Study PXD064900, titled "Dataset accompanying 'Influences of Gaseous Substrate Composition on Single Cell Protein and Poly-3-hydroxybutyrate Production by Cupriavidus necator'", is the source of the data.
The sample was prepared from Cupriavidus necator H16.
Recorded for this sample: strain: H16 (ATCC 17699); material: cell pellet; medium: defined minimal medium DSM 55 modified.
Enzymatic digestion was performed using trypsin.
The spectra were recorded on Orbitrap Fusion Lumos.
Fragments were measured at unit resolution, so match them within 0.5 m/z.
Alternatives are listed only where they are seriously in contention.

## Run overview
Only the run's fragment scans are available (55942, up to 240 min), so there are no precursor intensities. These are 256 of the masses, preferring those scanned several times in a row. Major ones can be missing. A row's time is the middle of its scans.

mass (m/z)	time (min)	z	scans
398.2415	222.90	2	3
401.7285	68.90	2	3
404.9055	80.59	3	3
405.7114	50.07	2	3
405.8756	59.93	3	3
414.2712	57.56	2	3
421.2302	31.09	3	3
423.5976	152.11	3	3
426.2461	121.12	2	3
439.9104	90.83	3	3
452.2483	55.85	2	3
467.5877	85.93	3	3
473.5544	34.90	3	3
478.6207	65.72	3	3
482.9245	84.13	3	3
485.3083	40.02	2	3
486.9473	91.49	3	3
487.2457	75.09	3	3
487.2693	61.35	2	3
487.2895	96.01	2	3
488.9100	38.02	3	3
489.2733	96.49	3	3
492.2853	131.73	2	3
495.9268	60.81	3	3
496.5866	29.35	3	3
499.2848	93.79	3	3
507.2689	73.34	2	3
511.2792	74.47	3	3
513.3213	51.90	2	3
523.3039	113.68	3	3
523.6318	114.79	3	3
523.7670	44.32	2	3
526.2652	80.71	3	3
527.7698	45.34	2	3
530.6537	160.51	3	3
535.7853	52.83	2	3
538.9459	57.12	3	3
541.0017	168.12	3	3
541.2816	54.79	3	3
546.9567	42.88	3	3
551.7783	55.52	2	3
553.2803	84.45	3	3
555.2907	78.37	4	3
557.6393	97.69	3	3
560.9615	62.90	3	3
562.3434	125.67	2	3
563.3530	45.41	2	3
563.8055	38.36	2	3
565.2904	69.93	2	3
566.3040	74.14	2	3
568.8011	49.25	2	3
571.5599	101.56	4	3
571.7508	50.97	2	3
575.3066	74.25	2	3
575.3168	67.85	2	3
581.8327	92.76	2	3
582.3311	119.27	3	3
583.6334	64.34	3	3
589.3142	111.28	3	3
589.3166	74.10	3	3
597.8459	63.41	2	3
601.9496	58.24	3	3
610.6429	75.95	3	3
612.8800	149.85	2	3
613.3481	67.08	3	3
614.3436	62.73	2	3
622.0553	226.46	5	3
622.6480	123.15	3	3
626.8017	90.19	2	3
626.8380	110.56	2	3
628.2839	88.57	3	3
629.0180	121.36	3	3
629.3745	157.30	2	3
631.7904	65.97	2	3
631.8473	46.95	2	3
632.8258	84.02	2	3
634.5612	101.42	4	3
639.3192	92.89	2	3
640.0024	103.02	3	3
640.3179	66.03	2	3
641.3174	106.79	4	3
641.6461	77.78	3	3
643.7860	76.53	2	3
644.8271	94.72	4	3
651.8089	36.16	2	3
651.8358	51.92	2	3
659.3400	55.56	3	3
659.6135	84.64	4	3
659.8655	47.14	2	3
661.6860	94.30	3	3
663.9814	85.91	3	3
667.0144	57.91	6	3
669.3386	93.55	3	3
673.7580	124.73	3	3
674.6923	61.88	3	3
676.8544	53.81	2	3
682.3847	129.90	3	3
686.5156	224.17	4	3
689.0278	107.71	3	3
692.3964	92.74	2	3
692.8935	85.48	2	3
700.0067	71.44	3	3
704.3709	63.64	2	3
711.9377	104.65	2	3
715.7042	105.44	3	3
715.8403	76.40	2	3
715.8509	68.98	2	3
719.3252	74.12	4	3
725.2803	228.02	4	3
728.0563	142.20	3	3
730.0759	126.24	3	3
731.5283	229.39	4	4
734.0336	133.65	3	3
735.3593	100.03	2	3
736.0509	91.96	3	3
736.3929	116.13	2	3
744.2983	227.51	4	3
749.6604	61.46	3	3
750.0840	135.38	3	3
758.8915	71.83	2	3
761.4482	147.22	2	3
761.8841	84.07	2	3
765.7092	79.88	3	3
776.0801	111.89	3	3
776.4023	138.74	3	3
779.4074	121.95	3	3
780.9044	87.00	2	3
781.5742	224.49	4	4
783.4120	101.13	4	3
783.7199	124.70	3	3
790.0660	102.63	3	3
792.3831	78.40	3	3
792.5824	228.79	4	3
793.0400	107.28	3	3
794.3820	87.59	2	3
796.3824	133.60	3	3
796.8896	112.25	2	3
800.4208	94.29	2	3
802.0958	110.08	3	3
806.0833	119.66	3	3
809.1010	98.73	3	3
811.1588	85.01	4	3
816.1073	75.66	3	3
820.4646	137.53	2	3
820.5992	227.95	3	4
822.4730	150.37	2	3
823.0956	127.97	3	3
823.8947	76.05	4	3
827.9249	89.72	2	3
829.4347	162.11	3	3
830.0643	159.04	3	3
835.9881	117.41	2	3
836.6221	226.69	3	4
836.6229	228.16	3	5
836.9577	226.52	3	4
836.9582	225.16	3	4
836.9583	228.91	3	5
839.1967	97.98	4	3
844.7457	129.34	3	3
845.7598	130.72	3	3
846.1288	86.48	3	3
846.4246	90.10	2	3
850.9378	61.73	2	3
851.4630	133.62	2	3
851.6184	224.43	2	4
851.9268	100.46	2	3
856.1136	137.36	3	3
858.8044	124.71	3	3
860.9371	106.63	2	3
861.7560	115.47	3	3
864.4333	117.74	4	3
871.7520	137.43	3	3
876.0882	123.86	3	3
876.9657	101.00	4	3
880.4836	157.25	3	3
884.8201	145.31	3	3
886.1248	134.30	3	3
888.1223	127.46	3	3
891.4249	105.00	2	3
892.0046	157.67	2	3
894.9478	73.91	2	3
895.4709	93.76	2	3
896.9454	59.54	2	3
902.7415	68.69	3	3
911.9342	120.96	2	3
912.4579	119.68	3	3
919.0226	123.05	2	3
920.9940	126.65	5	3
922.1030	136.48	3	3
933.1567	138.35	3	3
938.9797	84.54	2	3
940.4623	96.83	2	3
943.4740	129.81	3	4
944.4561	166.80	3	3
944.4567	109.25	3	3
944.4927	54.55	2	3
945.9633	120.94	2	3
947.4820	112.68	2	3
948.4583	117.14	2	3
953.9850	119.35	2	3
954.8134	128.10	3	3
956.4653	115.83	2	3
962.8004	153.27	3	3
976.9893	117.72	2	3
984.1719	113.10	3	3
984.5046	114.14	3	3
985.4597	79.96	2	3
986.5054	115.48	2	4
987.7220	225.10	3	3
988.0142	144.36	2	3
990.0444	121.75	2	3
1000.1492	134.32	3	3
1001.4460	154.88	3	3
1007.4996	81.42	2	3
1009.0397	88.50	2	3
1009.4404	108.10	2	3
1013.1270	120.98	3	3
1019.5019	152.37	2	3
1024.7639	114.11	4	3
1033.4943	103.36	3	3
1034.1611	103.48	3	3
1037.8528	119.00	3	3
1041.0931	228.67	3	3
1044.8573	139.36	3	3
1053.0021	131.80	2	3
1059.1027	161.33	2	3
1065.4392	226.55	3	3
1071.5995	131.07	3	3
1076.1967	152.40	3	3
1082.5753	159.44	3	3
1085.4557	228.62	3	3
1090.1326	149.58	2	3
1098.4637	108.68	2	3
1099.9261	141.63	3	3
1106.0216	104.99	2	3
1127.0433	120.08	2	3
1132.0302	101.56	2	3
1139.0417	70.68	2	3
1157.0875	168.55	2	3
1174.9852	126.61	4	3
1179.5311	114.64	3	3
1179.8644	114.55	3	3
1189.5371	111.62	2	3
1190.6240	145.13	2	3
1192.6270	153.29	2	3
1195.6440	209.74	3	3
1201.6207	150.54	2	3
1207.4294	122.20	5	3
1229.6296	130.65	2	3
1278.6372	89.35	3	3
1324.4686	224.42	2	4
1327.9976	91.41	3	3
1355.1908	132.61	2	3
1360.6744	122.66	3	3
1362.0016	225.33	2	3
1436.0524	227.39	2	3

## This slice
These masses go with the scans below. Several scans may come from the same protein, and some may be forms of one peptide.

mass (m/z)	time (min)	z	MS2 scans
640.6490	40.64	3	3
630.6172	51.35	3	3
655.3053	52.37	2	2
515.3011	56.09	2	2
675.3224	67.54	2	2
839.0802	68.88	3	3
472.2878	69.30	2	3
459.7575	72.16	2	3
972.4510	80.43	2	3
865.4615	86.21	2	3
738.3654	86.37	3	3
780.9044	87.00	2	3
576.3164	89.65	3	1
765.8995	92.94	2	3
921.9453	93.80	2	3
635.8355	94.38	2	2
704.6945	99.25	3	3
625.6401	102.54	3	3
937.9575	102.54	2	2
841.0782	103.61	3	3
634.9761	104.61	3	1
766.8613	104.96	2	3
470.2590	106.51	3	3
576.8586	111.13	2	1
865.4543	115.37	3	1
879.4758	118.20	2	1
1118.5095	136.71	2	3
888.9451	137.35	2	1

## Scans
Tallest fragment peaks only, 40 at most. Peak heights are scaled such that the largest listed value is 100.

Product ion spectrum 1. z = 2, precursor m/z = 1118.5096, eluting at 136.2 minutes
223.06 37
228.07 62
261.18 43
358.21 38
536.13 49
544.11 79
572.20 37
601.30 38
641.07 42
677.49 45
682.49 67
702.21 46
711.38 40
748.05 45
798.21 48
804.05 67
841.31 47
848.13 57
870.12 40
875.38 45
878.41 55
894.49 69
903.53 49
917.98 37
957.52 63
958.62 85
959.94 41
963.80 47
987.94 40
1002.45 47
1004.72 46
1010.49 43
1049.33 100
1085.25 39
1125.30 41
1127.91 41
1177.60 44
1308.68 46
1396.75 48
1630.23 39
Labelled peaks:
1308.68 y12
711.38 y13(2+) +I
963.80 y17(2+)
572.20 b4
959.94 b16(2+)
798.21 b6-NH3
ID: YM(ox)NFDQIEDFKEVADGVTV
How sure: 0.90

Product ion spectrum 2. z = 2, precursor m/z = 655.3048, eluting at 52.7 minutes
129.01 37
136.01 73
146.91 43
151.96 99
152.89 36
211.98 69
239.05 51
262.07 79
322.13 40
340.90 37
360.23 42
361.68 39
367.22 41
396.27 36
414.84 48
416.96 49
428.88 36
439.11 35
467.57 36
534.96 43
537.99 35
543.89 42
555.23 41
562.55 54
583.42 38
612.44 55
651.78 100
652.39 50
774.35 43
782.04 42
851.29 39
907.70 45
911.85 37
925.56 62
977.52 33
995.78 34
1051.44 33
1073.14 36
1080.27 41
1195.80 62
Labelled peaks:
146.91 y1 +K
360.23 y3 +NV
851.29 y7
129.01 y1-H2O
211.98 b2-NH3
136.01 immonium Y
ID: NNDDYQSINVK
How sure: 0.90

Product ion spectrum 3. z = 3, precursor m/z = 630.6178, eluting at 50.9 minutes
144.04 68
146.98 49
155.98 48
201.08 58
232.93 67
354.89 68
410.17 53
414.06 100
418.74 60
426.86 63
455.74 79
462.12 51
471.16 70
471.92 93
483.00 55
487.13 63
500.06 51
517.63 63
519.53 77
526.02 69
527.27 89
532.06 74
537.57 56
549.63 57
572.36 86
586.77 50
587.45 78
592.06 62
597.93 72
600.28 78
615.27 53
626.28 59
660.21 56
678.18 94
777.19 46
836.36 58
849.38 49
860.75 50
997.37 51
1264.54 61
Labelled peaks:
146.98 y1 +K
354.89 y3 +AH
527.27 y5 +TA
626.28 y6 +V
836.36 y8 +PL
678.18 y13(2+)
997.37 b9
1264.54 b12 +GPL
144.04 a2
ID: NGM(ox)ESDAEM(ox)GPLVTAAHK
How sure: 0.90

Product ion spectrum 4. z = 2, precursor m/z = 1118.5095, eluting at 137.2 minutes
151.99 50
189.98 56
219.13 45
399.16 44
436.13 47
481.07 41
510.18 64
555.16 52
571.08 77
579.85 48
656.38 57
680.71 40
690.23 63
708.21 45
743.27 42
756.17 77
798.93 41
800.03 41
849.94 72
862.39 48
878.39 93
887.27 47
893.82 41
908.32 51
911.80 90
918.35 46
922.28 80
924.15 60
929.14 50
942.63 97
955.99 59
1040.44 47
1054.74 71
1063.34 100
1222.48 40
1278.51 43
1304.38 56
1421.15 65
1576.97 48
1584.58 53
Labelled peaks:
219.13 y2 +TV
555.16 b4-NH3
1040.44 b8-NH3
ID: YM(ox)NFDQIEDFKEVADGVTV
How sure: 0.60
Other possibilities: something else, 0.40

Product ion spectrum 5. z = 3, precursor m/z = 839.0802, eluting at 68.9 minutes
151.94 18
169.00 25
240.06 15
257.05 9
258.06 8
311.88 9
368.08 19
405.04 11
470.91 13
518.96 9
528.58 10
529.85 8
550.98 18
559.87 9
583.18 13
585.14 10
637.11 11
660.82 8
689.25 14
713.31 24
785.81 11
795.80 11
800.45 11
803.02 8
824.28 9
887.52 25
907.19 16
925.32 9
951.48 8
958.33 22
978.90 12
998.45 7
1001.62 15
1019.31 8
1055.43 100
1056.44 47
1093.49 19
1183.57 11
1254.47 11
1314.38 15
Labelled peaks:
713.31 y7
800.45 y8 +S
887.52 y9 +S
958.33 y10 +A
1055.43 y11 +P
1183.57 y12 +Q
1254.47 y13 +A
795.80 y17(2+)
978.90 y21(2+)
405.04 b4
824.28 b9
925.32 b10 +T
1093.49 b12 +PA
998.45 y22-H2O(2+)
169.00 b2-H2O
240.06 b3-H2O
907.19 b10-H2O
1056.44 y11 iso1
ID: ADAM(ox)PGPPATPAPAAQPASSPAAPTTR
How sure: 0.99

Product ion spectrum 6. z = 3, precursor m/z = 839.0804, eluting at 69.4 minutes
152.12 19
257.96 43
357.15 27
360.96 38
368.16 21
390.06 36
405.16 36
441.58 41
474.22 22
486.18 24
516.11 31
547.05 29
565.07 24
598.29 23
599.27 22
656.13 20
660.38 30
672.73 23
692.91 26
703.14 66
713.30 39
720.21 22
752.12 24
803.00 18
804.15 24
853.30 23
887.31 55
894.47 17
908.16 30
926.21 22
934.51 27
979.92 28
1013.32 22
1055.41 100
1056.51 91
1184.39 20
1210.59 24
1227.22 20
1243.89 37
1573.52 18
The same precursor as scan 5. The peaks in common include scan 5's b4, y7, y9 and y11.
Labelled peaks:
474.22 y4
713.30 y7 +PAA
357.15 y7(2+)
887.31 y9 +SS
1055.41 y11 +PA
257.96 b3 +ADA
405.16 b4 +M(ox)
656.13 b7 +PGP
598.29 y6-H2O
ID: ADAM(ox)PGPPATPAPAAQPASSPAAPTTR
How sure: 0.90

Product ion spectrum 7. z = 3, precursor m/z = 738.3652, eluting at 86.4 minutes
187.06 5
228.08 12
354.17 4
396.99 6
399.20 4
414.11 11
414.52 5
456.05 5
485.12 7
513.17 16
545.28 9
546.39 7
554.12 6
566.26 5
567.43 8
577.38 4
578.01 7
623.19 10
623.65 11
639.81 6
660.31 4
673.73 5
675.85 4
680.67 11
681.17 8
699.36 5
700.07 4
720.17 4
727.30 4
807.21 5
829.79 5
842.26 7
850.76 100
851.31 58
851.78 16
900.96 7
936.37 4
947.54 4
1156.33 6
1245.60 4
Labelled peaks:
545.28 y4
660.31 y5 +D
1245.60 y11
623.65 y11(2+)
680.67 y12(2+) +D
850.76 y15(2+) +PQD
187.06 b2 +AD
414.11 b4 +LN
513.17 b5 +V
ID: ADLNVPQDDAGNITEDTRIR
How sure: 0.90

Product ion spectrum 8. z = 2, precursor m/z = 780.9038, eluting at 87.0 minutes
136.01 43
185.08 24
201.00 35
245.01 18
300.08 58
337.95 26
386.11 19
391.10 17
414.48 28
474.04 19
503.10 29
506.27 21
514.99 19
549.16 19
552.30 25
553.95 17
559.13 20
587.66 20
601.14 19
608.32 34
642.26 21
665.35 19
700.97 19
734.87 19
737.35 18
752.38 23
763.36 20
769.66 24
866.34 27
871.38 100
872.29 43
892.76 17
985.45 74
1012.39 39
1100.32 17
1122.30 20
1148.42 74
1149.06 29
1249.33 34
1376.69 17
Labelled peaks:
871.38 y9
985.45 y10 +N
1148.42 y11 +Y
1376.69 y13 +DI
185.08 b2 +LA
300.08 b3 +D
136.01 immonium Y
872.29 y9 iso1
ID: LADIYNPATGEVAAR
How sure: 0.85
Other possibilities: something else, 0.15

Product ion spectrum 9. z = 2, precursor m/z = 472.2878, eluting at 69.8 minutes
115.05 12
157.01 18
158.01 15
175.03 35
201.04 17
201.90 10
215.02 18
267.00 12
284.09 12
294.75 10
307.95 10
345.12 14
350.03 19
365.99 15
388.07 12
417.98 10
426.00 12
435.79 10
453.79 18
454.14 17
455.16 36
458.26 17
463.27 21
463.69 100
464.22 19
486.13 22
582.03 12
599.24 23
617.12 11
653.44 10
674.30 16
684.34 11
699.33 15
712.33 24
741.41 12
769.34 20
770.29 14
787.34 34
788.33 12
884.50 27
Labelled peaks:
175.03 y1 +R
345.12 y3 +LG
458.26 y4 +L
674.30 y6 +SE
787.34 y7 +L
486.13 b4
599.24 b5 +L
712.33 b6 +L
769.34 b7 +G
157.01 y1-H2O
215.02 y2-NH3
684.34 a6
741.41 a7
463.27 prec-H2O(2+)
788.33 y7 iso1
ID: RLSELLGR
How sure: 0.99

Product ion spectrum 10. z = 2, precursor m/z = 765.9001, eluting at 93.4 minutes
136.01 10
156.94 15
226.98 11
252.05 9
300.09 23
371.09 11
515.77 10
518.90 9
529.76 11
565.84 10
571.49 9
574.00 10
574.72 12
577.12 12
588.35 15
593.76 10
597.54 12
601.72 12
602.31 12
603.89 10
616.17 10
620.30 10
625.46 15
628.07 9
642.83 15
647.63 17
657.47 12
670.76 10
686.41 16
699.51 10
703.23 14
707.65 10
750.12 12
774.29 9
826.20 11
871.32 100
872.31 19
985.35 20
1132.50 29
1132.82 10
Labelled peaks:
602.31 y6
703.23 y7 +T
774.29 y8 +A
871.32 y9 +P
985.35 y10 +N
1132.50 y11 +F
616.17 y12(2+) +V
300.09 b3 +LAD
371.09 a4
156.94 a2 or y1-H2O
872.31 y9 iso1
ID: LADVFNPATGEVAAR
How sure: 0.99

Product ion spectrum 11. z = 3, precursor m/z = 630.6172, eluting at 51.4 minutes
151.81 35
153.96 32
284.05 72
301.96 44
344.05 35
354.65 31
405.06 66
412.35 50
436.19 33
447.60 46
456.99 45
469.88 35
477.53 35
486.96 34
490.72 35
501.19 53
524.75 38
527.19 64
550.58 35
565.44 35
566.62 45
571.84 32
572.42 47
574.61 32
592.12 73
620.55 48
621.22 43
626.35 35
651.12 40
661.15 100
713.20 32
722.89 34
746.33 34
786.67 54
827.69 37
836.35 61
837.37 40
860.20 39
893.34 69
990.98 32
The same precursor as scan 3. Shared peaks include that scan's y5, y6 and y8.
Labelled peaks:
284.05 y2 +HK
527.19 y5 +TAA
626.35 y6 +V
836.35 y8 +PL
893.34 y9 +G
447.60 y9(2+)
620.55 y12(2+) +AEM(ox)
786.67 y15(2+) +ESD
524.75 y15(3+)
860.20 y16(2+) +M(ox)
837.37 y8 iso1
ID: NGM(ox)ESDAEM(ox)GPLVTAAHK
How sure: 0.90

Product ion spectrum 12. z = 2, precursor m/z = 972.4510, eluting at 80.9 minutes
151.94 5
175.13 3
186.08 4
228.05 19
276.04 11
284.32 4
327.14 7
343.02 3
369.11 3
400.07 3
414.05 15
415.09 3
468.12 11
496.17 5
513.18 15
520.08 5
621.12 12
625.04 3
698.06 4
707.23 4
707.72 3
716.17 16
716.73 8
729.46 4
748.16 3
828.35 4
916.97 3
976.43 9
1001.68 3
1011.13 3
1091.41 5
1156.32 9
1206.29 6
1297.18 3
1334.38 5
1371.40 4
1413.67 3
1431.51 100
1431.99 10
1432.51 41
Relative to scan 7, this peptide measures about 269.19 Da lighter. Shared peaks include scan 7's b4 and b5. Shifted by that mass: scan 7's y4 to 276.04 (y2 here), y11 to 976.43 (y9 here).
Labelled peaks:
175.13 y1 +R
276.04 y2 +T
520.08 y4 +ED
621.12 y5 +T
976.43 y9
1091.41 y10 +D
1206.29 y11 +D
1334.38 y12 +Q
1431.51 y13 +P
716.73 y13(2+)
414.05 b4
513.18 b5 +V
707.23 y13-H2O(2+)
496.17 b5-NH3
415.09 b4 iso1
ID: ADLNVPQDDAGNITEDTR
How sure: 0.99

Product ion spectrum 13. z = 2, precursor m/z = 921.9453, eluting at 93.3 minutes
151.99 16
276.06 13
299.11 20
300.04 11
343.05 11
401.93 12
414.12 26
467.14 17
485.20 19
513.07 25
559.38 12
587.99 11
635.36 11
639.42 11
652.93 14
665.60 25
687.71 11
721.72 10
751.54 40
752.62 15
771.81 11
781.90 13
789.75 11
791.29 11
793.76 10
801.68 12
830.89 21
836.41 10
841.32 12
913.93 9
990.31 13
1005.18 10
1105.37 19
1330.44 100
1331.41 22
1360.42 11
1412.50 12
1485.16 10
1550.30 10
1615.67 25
Labelled peaks:
276.06 y2 +TR
791.29 y7
990.31 y10 +AAG
1105.37 y11 +D
1330.44 y13 +PQ
665.60 y13(2+)
300.04 b3 +ADL
414.12 b4 +N
513.07 b5 +V
1412.50 y14-NH3
485.20 a5
1331.41 y13 iso1
ID: ADLNVPQDAAGAITDDTR
How sure: 0.90

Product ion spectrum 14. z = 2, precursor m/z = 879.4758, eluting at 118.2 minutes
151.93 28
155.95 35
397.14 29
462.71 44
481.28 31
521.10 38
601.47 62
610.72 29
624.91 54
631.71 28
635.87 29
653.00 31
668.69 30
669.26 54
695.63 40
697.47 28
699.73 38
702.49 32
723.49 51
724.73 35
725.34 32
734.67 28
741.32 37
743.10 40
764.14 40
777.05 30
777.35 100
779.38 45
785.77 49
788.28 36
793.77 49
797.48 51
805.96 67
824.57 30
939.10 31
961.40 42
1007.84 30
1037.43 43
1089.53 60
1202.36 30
Labelled peaks:
777.35 y7
961.40 y9 +AL
481.28 y9(2+)
1089.53 y10 +Q
669.26 b7
797.48 b8 +Q
779.38 b8-H2O
ID: AIEAGNLQALPDVTFAK
How sure: 0.90

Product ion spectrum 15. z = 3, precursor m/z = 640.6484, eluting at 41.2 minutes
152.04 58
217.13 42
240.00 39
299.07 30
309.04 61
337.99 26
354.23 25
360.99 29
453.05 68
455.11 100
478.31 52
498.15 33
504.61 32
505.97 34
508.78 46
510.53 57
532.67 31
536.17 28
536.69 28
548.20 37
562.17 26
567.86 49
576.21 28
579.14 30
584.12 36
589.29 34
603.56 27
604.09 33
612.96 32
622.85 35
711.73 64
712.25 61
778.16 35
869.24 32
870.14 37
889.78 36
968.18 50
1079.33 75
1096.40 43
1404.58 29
Labelled peaks:
360.99 y3 +GER
869.24 y9
968.18 y10 +V
1096.40 y11 +Q
612.96 y12(2+) +Q
711.73 y14(2+) +PT
889.78 y18(2+)
498.15 b6
1404.58 y14-H2O
603.56 y12-H2O(2+) or b14-NH3(2+)
ID: AAGQAVPTQQVGGGAHEGER
How sure: 0.90

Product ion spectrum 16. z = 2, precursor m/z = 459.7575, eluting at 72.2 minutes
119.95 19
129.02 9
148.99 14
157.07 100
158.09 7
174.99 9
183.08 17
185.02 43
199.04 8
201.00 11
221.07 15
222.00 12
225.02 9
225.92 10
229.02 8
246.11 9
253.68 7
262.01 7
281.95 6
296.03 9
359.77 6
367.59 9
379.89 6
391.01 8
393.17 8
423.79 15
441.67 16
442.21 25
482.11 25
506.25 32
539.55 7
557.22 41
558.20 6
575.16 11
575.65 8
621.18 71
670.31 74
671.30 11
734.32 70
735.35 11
Labelled peaks:
174.99 y1 +R
246.11 y2 +A
393.17 y3 +M(ox)
506.25 y4 +I
253.68 y4(2+)
621.18 y5 +D
734.32 y6 +I
367.59 y6(2+)
185.02 b2 +AI
229.02 y2-NH3
157.07 a2
735.35 y6 iso1
ID: AIIDIM(ox)AR
How sure: 0.99

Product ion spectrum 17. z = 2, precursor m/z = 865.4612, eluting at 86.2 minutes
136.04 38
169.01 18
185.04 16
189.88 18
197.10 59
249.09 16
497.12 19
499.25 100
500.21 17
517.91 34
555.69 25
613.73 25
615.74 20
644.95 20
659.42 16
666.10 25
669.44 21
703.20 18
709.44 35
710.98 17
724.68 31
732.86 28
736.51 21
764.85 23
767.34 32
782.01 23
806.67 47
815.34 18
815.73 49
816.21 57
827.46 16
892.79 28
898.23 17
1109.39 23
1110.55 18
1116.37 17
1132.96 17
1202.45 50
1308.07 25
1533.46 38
Labelled peaks:
499.25 y5
1109.39 y11
555.69 y11(2+)
1533.46 y15
767.34 y15(2+)
816.21 y16(2+) +P
197.10 b2 +VP
815.34 b8
1116.37 b11 +TVT
169.01 a2
500.21 y5 iso1
1110.55 y11 iso1
ID: VPPEPTPPTVTDPGLGR
How sure: 0.90

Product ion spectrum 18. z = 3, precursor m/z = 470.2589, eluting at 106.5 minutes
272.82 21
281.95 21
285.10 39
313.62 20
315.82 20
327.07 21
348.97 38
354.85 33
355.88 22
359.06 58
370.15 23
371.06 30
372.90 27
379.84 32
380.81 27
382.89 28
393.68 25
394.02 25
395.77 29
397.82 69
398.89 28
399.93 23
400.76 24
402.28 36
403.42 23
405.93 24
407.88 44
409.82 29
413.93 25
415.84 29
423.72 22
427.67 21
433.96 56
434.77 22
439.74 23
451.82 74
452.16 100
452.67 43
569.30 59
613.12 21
Labelled peaks:
359.06 y3 +LAR
569.30 y5 +PL
370.15 a3
ID: M(ox)LHVDIDPLLAR
How sure: 0.90

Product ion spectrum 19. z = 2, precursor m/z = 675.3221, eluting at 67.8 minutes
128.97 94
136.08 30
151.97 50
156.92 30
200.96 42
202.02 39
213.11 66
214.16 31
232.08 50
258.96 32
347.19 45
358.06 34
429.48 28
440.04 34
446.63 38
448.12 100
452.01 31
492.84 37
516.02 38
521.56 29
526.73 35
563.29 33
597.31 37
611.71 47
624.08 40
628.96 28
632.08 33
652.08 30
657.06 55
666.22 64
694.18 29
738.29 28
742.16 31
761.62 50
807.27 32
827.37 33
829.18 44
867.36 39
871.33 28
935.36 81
Labelled peaks:
232.08 y2 +GR
347.19 y3 +D
448.12 y4 +T
807.27 y7 +M(ox)LV
935.36 y9 +GA
597.31 y11(2+) +EE
156.92 b2 +GV
128.97 a2
666.22 prec-H2O(2+)
ID: GVEEGAM(ox)LVTDGR
How sure: 0.99

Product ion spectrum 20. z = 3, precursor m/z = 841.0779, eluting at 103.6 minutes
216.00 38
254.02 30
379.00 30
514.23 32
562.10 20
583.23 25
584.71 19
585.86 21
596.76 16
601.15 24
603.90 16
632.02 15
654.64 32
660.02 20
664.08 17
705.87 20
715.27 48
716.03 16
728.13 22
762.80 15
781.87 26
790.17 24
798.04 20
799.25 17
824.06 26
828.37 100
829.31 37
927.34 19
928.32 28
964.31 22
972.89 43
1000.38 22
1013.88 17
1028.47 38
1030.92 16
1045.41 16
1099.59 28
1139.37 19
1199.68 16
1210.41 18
Labelled peaks: none made
ID: none found

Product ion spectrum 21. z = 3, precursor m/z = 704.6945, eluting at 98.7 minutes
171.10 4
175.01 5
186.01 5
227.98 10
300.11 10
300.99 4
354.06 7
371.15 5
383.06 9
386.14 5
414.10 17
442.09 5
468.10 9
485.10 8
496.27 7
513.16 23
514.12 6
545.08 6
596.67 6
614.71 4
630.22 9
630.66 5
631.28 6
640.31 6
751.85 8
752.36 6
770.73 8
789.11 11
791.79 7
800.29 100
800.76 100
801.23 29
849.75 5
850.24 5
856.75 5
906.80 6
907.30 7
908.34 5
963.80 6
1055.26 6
Relative to scan 13, this peptide measures about 269.19 Da heavier. Shared peaks include scan 13's b3, b4 and b5. Moved by the same mass, divided by the ion's charge: scan 13's y2 to 545.08 (y4 here), y13(2+) to 800.29 (y15(2+) here).
Labelled peaks:
175.01 y1 +R
545.08 y4 +TRI
630.22 y12(2+)
751.85 y14(2+) +QD
800.29 y15(2+) +P
906.80 y17(2+) +NV
300.11 b3 +ADL
414.10 b4 +N
513.16 b5 +V
386.14 a4
514.12 b5 iso1
ID: ADLNVPQDAAGAITDDTRIR
How sure: 0.90

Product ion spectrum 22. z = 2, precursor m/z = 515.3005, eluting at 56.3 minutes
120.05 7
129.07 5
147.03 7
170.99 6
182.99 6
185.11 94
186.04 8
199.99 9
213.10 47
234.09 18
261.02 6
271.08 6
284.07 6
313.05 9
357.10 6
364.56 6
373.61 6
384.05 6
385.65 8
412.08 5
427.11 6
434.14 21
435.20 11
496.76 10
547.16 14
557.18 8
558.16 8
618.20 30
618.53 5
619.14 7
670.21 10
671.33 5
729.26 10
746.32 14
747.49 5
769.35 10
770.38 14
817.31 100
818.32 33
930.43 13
Labelled peaks:
147.03 y1 +K
234.09 y2 +S
434.14 y4 +AE
547.16 y5 +I
618.20 y6 +A
746.32 y7 +Q
373.61 y7(2+)
817.31 y8 +A
930.43 y9 +L
213.10 b2 +VL
284.07 b3 +A
412.08 b4 +Q
129.07 y1-H2O
729.26 y7-NH3
185.11 a2
384.05 a4
747.49 y7 iso1
818.32 y8 iso1
ID: VLAQAIAESK
How sure: 0.99

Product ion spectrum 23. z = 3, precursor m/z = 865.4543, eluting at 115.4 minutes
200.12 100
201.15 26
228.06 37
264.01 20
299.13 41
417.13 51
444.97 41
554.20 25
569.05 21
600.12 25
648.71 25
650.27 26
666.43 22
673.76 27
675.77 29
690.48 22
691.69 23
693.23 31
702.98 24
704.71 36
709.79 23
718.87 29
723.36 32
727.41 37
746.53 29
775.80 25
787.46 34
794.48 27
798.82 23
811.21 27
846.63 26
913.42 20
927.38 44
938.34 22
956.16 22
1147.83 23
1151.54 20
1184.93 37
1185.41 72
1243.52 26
Labelled peaks: none made
ID: no reliable match

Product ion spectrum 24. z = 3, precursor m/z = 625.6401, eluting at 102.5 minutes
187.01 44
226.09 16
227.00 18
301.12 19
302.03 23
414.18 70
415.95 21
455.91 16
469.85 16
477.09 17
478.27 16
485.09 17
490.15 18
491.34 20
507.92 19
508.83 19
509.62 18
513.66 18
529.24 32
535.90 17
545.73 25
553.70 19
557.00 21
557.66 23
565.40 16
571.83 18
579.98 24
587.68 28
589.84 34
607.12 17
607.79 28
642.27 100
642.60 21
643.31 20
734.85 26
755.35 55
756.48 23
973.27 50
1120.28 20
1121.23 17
Labelled peaks:
301.12 y3 +GPK
414.18 y4 +I
529.24 y5 +D
642.27 y6 +L
755.35 y7 +I
973.27 b9
1120.28 b10 +M(ox)
226.09 y2-H2O
227.00 y2-NH3
557.66 y10-H2O(2+)
187.01 a2
756.48 y7 iso1
1121.23 b10 iso1
ID: DVKDVADDDM(ox)ILDIGPK
How sure: 0.99

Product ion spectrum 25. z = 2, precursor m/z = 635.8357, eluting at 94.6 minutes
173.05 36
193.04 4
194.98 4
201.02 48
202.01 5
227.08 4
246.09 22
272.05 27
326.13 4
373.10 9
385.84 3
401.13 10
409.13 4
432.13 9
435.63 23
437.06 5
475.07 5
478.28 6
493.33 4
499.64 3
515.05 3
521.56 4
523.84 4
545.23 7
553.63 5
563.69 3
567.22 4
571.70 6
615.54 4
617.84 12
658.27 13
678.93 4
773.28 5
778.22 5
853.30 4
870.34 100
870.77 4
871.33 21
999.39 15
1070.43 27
Labelled peaks:
246.09 y2 +AR
432.13 y4 +AD
545.23 y5 +L
658.27 y6 +L
773.28 y7 +D
870.34 y8 +P
435.63 y8(2+)
999.39 y9 +E
1070.43 y10 +A
201.02 b2 +SL
272.05 b3 +A
401.13 b4 +E
853.30 y8-NH3
173.05 a2
373.10 a4
ID: SLAEPDLLADAR
How sure: 0.99

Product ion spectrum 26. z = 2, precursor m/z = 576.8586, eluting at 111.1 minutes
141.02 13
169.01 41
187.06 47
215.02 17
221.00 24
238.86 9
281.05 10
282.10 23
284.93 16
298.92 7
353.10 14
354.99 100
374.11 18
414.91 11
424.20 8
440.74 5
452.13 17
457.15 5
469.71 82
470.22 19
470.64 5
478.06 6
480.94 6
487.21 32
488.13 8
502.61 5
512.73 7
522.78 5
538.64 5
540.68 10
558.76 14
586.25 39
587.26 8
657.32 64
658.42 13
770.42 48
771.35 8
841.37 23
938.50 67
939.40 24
Labelled peaks:
374.11 y3 +AQR
487.21 y4 +L
586.25 y5 +V
657.32 y6 +A
770.42 y7 +L
841.37 y8 +A
938.50 y9 +P
469.71 y9(2+)
215.02 b2 +TL
187.06 a2
488.13 y4 iso1
587.26 y5 iso1
658.42 y6 iso1
771.35 y7 iso1
939.40 y9 iso1
ID: TLPALAVLAQR
How sure: 0.99

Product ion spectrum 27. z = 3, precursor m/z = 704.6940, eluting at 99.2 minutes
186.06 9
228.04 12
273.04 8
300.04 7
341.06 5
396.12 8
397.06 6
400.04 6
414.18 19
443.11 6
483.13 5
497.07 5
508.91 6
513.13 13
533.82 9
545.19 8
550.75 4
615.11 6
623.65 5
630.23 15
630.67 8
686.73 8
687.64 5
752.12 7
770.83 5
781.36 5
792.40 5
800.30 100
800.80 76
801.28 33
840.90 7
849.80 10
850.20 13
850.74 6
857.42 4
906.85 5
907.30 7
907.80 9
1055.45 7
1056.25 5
The same precursor as scan 21. Shared peaks include scan 21's b3, b4, b5, y4, y12(2+), y14(2+), y15(2+) and y17(2+).
Labelled peaks:
545.19 y4
273.04 y4(2+)
630.23 y12(2+)
752.12 y14(2+) +QD
800.30 y15(2+) +P
533.82 y15(3+)
850.20 y16(2+) +V
906.85 y17(2+) +N
300.04 b3 +ADL
414.18 b4 +N
513.13 b5 +V
840.90 y16-H2O(2+)
396.12 b4-H2O
ID: ADLNVPQDAAGAITDDTRIR
How sure: 0.90

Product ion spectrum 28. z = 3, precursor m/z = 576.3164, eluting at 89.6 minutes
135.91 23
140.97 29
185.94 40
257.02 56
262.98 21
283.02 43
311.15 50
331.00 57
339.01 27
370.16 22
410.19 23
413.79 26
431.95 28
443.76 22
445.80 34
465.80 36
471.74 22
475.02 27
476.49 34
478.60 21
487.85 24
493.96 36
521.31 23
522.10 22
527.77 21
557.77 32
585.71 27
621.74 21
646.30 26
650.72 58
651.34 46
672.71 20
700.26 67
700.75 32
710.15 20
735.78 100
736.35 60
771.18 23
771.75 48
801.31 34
Labelled peaks:
331.00 y2 +RR
311.15 y7(3+)
650.72 y10(2+) +LQQ
700.26 y11(2+) +V
735.78 y12(2+) +A
771.75 y13(2+) +A
185.94 b2 +AN
257.02 b3 +A
521.31 y8-H2O(2+)
410.19 b5-NH3 or y6(2+)
ID: ANAAVLQQLPFQDRR
How sure: 0.99

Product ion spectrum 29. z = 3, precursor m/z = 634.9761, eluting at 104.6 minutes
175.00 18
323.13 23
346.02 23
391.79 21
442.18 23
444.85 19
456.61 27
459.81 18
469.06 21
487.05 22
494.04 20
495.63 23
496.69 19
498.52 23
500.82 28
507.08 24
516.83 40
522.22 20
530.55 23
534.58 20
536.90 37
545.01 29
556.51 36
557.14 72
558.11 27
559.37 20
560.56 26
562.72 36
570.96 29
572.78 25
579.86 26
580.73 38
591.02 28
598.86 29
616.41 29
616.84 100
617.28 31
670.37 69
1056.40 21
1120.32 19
Labelled peaks:
175.00 y1 +R
442.18 y4 +IGP
670.37 y6 +LD
580.73 y10(2+)
487.05 b9(2+)
1120.32 b10 +M(ox)
560.56 b10(2+)
616.84 b11(2+) +I
456.61 y8-H2O(2+)
557.14 y5 or b5
ID: DVKDVADDDM(ox)ILDIGPR
How sure: 0.80
Other possibilities: something else, 0.20

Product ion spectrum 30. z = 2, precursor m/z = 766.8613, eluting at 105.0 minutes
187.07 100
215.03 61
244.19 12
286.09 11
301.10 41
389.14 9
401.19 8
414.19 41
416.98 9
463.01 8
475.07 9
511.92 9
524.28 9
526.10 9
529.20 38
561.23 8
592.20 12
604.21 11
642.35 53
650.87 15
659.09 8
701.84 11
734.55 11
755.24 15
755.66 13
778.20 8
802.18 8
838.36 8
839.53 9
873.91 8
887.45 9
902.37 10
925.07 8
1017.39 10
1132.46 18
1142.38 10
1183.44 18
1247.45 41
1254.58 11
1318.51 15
Relative to scan 24, this peptide measures about 342.19 Da lighter. The peaks in common include that scan's y3, y4, y5, y6 and y7. Moved by the same mass: that scan's b10 to 778.20 (b7 here).
Labelled peaks:
244.19 y2 +PK
301.10 y3 +G
414.19 y4 +I
529.20 y5 +D
642.35 y6 +L
755.24 y7 +I
902.37 y8 +M(ox)
1017.39 y9 +D
1132.46 y10 +D
1247.45 y11 +D
1318.51 y12 +A
215.03 b2 +DV
286.09 b3 +A
401.19 b4 +D
778.20 b7 +DDM(ox)
650.87 y12-H2O(2+)
187.07 a2
ID: DVADDDM(ox)ILDIGPK
How sure: 0.99

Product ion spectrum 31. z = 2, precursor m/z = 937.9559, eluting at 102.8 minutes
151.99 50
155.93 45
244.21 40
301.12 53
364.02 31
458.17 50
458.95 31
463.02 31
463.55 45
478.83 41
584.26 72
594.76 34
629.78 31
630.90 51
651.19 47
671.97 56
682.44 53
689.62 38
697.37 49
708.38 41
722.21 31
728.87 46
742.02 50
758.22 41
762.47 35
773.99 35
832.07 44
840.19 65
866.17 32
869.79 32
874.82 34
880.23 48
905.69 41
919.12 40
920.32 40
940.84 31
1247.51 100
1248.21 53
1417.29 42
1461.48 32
Against scan 30, this peptide measures about 342.19 Da heavier. The peaks in common include that scan's y2, y3 and y11.
Labelled peaks:
244.21 y2 +PK
301.12 y3 +G
1247.51 y11
458.17 b4
1461.48 b13
ID: DVKDVADDDM(ox)ILDIGPK
How sure: 0.90

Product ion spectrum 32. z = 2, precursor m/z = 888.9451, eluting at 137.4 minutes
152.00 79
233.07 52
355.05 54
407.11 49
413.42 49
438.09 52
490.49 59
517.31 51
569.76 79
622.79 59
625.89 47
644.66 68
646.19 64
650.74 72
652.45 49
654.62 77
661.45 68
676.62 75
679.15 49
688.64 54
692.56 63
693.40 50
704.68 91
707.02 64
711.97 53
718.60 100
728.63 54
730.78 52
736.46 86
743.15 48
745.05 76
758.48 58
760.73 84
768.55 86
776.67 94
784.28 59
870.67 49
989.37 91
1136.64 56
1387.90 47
Labelled peaks: none made
ID: unidentified

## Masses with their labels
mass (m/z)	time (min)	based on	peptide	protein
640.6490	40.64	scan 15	AAGQAVPTQQVGGGAHEGER	DUF4115 domain-containing protein (Q0K961)
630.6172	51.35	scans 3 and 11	NGM(ox)ESDAEM(ox)GPLVTAAHK	mmsA1
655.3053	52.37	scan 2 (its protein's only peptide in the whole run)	NNDDYQSINVK	NAD(P)/FAD-dependent oxidoreductase (Q0KD06) (rests on one peptide)
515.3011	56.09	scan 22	VLAQAIAESK	cbbKC (or a close relative)
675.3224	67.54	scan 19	GVEEGAM(ox)LVTDGR	mmsA1
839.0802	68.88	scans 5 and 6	ADAM(ox)PGPPATPAPAAQPASSPAAPTTR	Lipoprotein (A0AAE6DHC3)
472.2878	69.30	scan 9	RLSELLGR	cbbKC (or a close relative)
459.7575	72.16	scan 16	AIIDIM(ox)AR	cbbKC
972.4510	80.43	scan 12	ADLNVPQDDAGNITEDTR	a variant or close relative of cbbKC
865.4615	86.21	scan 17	VPPEPTPPTVTDPGLGR	Lipoprotein (A0AAE6DHC3)
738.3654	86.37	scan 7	ADLNVPQDDAGNITEDTRIR	a variant or close relative of cbbKC
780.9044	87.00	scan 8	LADIYNPATGEVAAR	a variant or close relative of mmsA1
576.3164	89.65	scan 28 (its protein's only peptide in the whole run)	ANAAVLQQLPFQDRR	Linear primary-alkylsulfatase (Q0K5J3) (rests on one peptide)
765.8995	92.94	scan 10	LADVFNPATGEVAAR	mmsA1
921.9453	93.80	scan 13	ADLNVPQDAAGAITDDTR	cbbKC
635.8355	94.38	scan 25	SLAEPDLLADAR	cbbKC (or a close relative)
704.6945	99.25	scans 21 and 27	ADLNVPQDAAGAITDDTRIR	cbbKC
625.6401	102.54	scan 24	DVKDVADDDM(ox)ILDIGPK	cbbKC
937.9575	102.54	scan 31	DVKDVADDDM(ox)ILDIGPK	cbbKC
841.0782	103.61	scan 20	not assigned	-
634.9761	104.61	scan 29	DVKDVADDDM(ox)ILDIGPR (uncertain)	a variant or close relative of cbbKC, if the peptide is right
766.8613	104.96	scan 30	DVADDDM(ox)ILDIGPK	cbbKC (or a close relative)
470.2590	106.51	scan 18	M(ox)LHVDIDPLLAR	DUF4115 domain-containing protein (Q0K961)
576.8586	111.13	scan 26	TLPALAVLAQR	cbbKC
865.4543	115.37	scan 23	not assigned	-
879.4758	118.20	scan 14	AIEAGNLQALPDVTFAK	DUF4115 domain-containing protein (Q0K961)
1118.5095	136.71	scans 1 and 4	YM(ox)NFDQIEDFKEVADGVTV	acnB
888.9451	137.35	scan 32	not assigned	-

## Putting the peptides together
- Scans 3, 8, 10, 11 and 19: 4 peptides of methylmalonate-semialdehyde dehydrogenase (CoA acylating) (mmsA1, Q0KEZ7) or of its close relatives.
- Scans 5, 6 and 17: 2 peptides of Lipoprotein (E6A55_17565, A0AAE6DHC3). These scans cover residues 34-77 of its 77 residues.
- Scans 7, 9, 12, 13, 16, 21, 22, 24, 25, 26, 27, 30 and 31: 11 peptides of Phosphoglycerate kinase, chromosomal (cbbKC, P50319) or of its close relatives. Scan 29 may belong here too.
- Scans 14, 15 and 18: 3 peptides of DUF4115 domain-containing protein (H16_A2365, Q0K961). These scans cover residues 7-26, 64-80 and 89-100 of its 321 residues.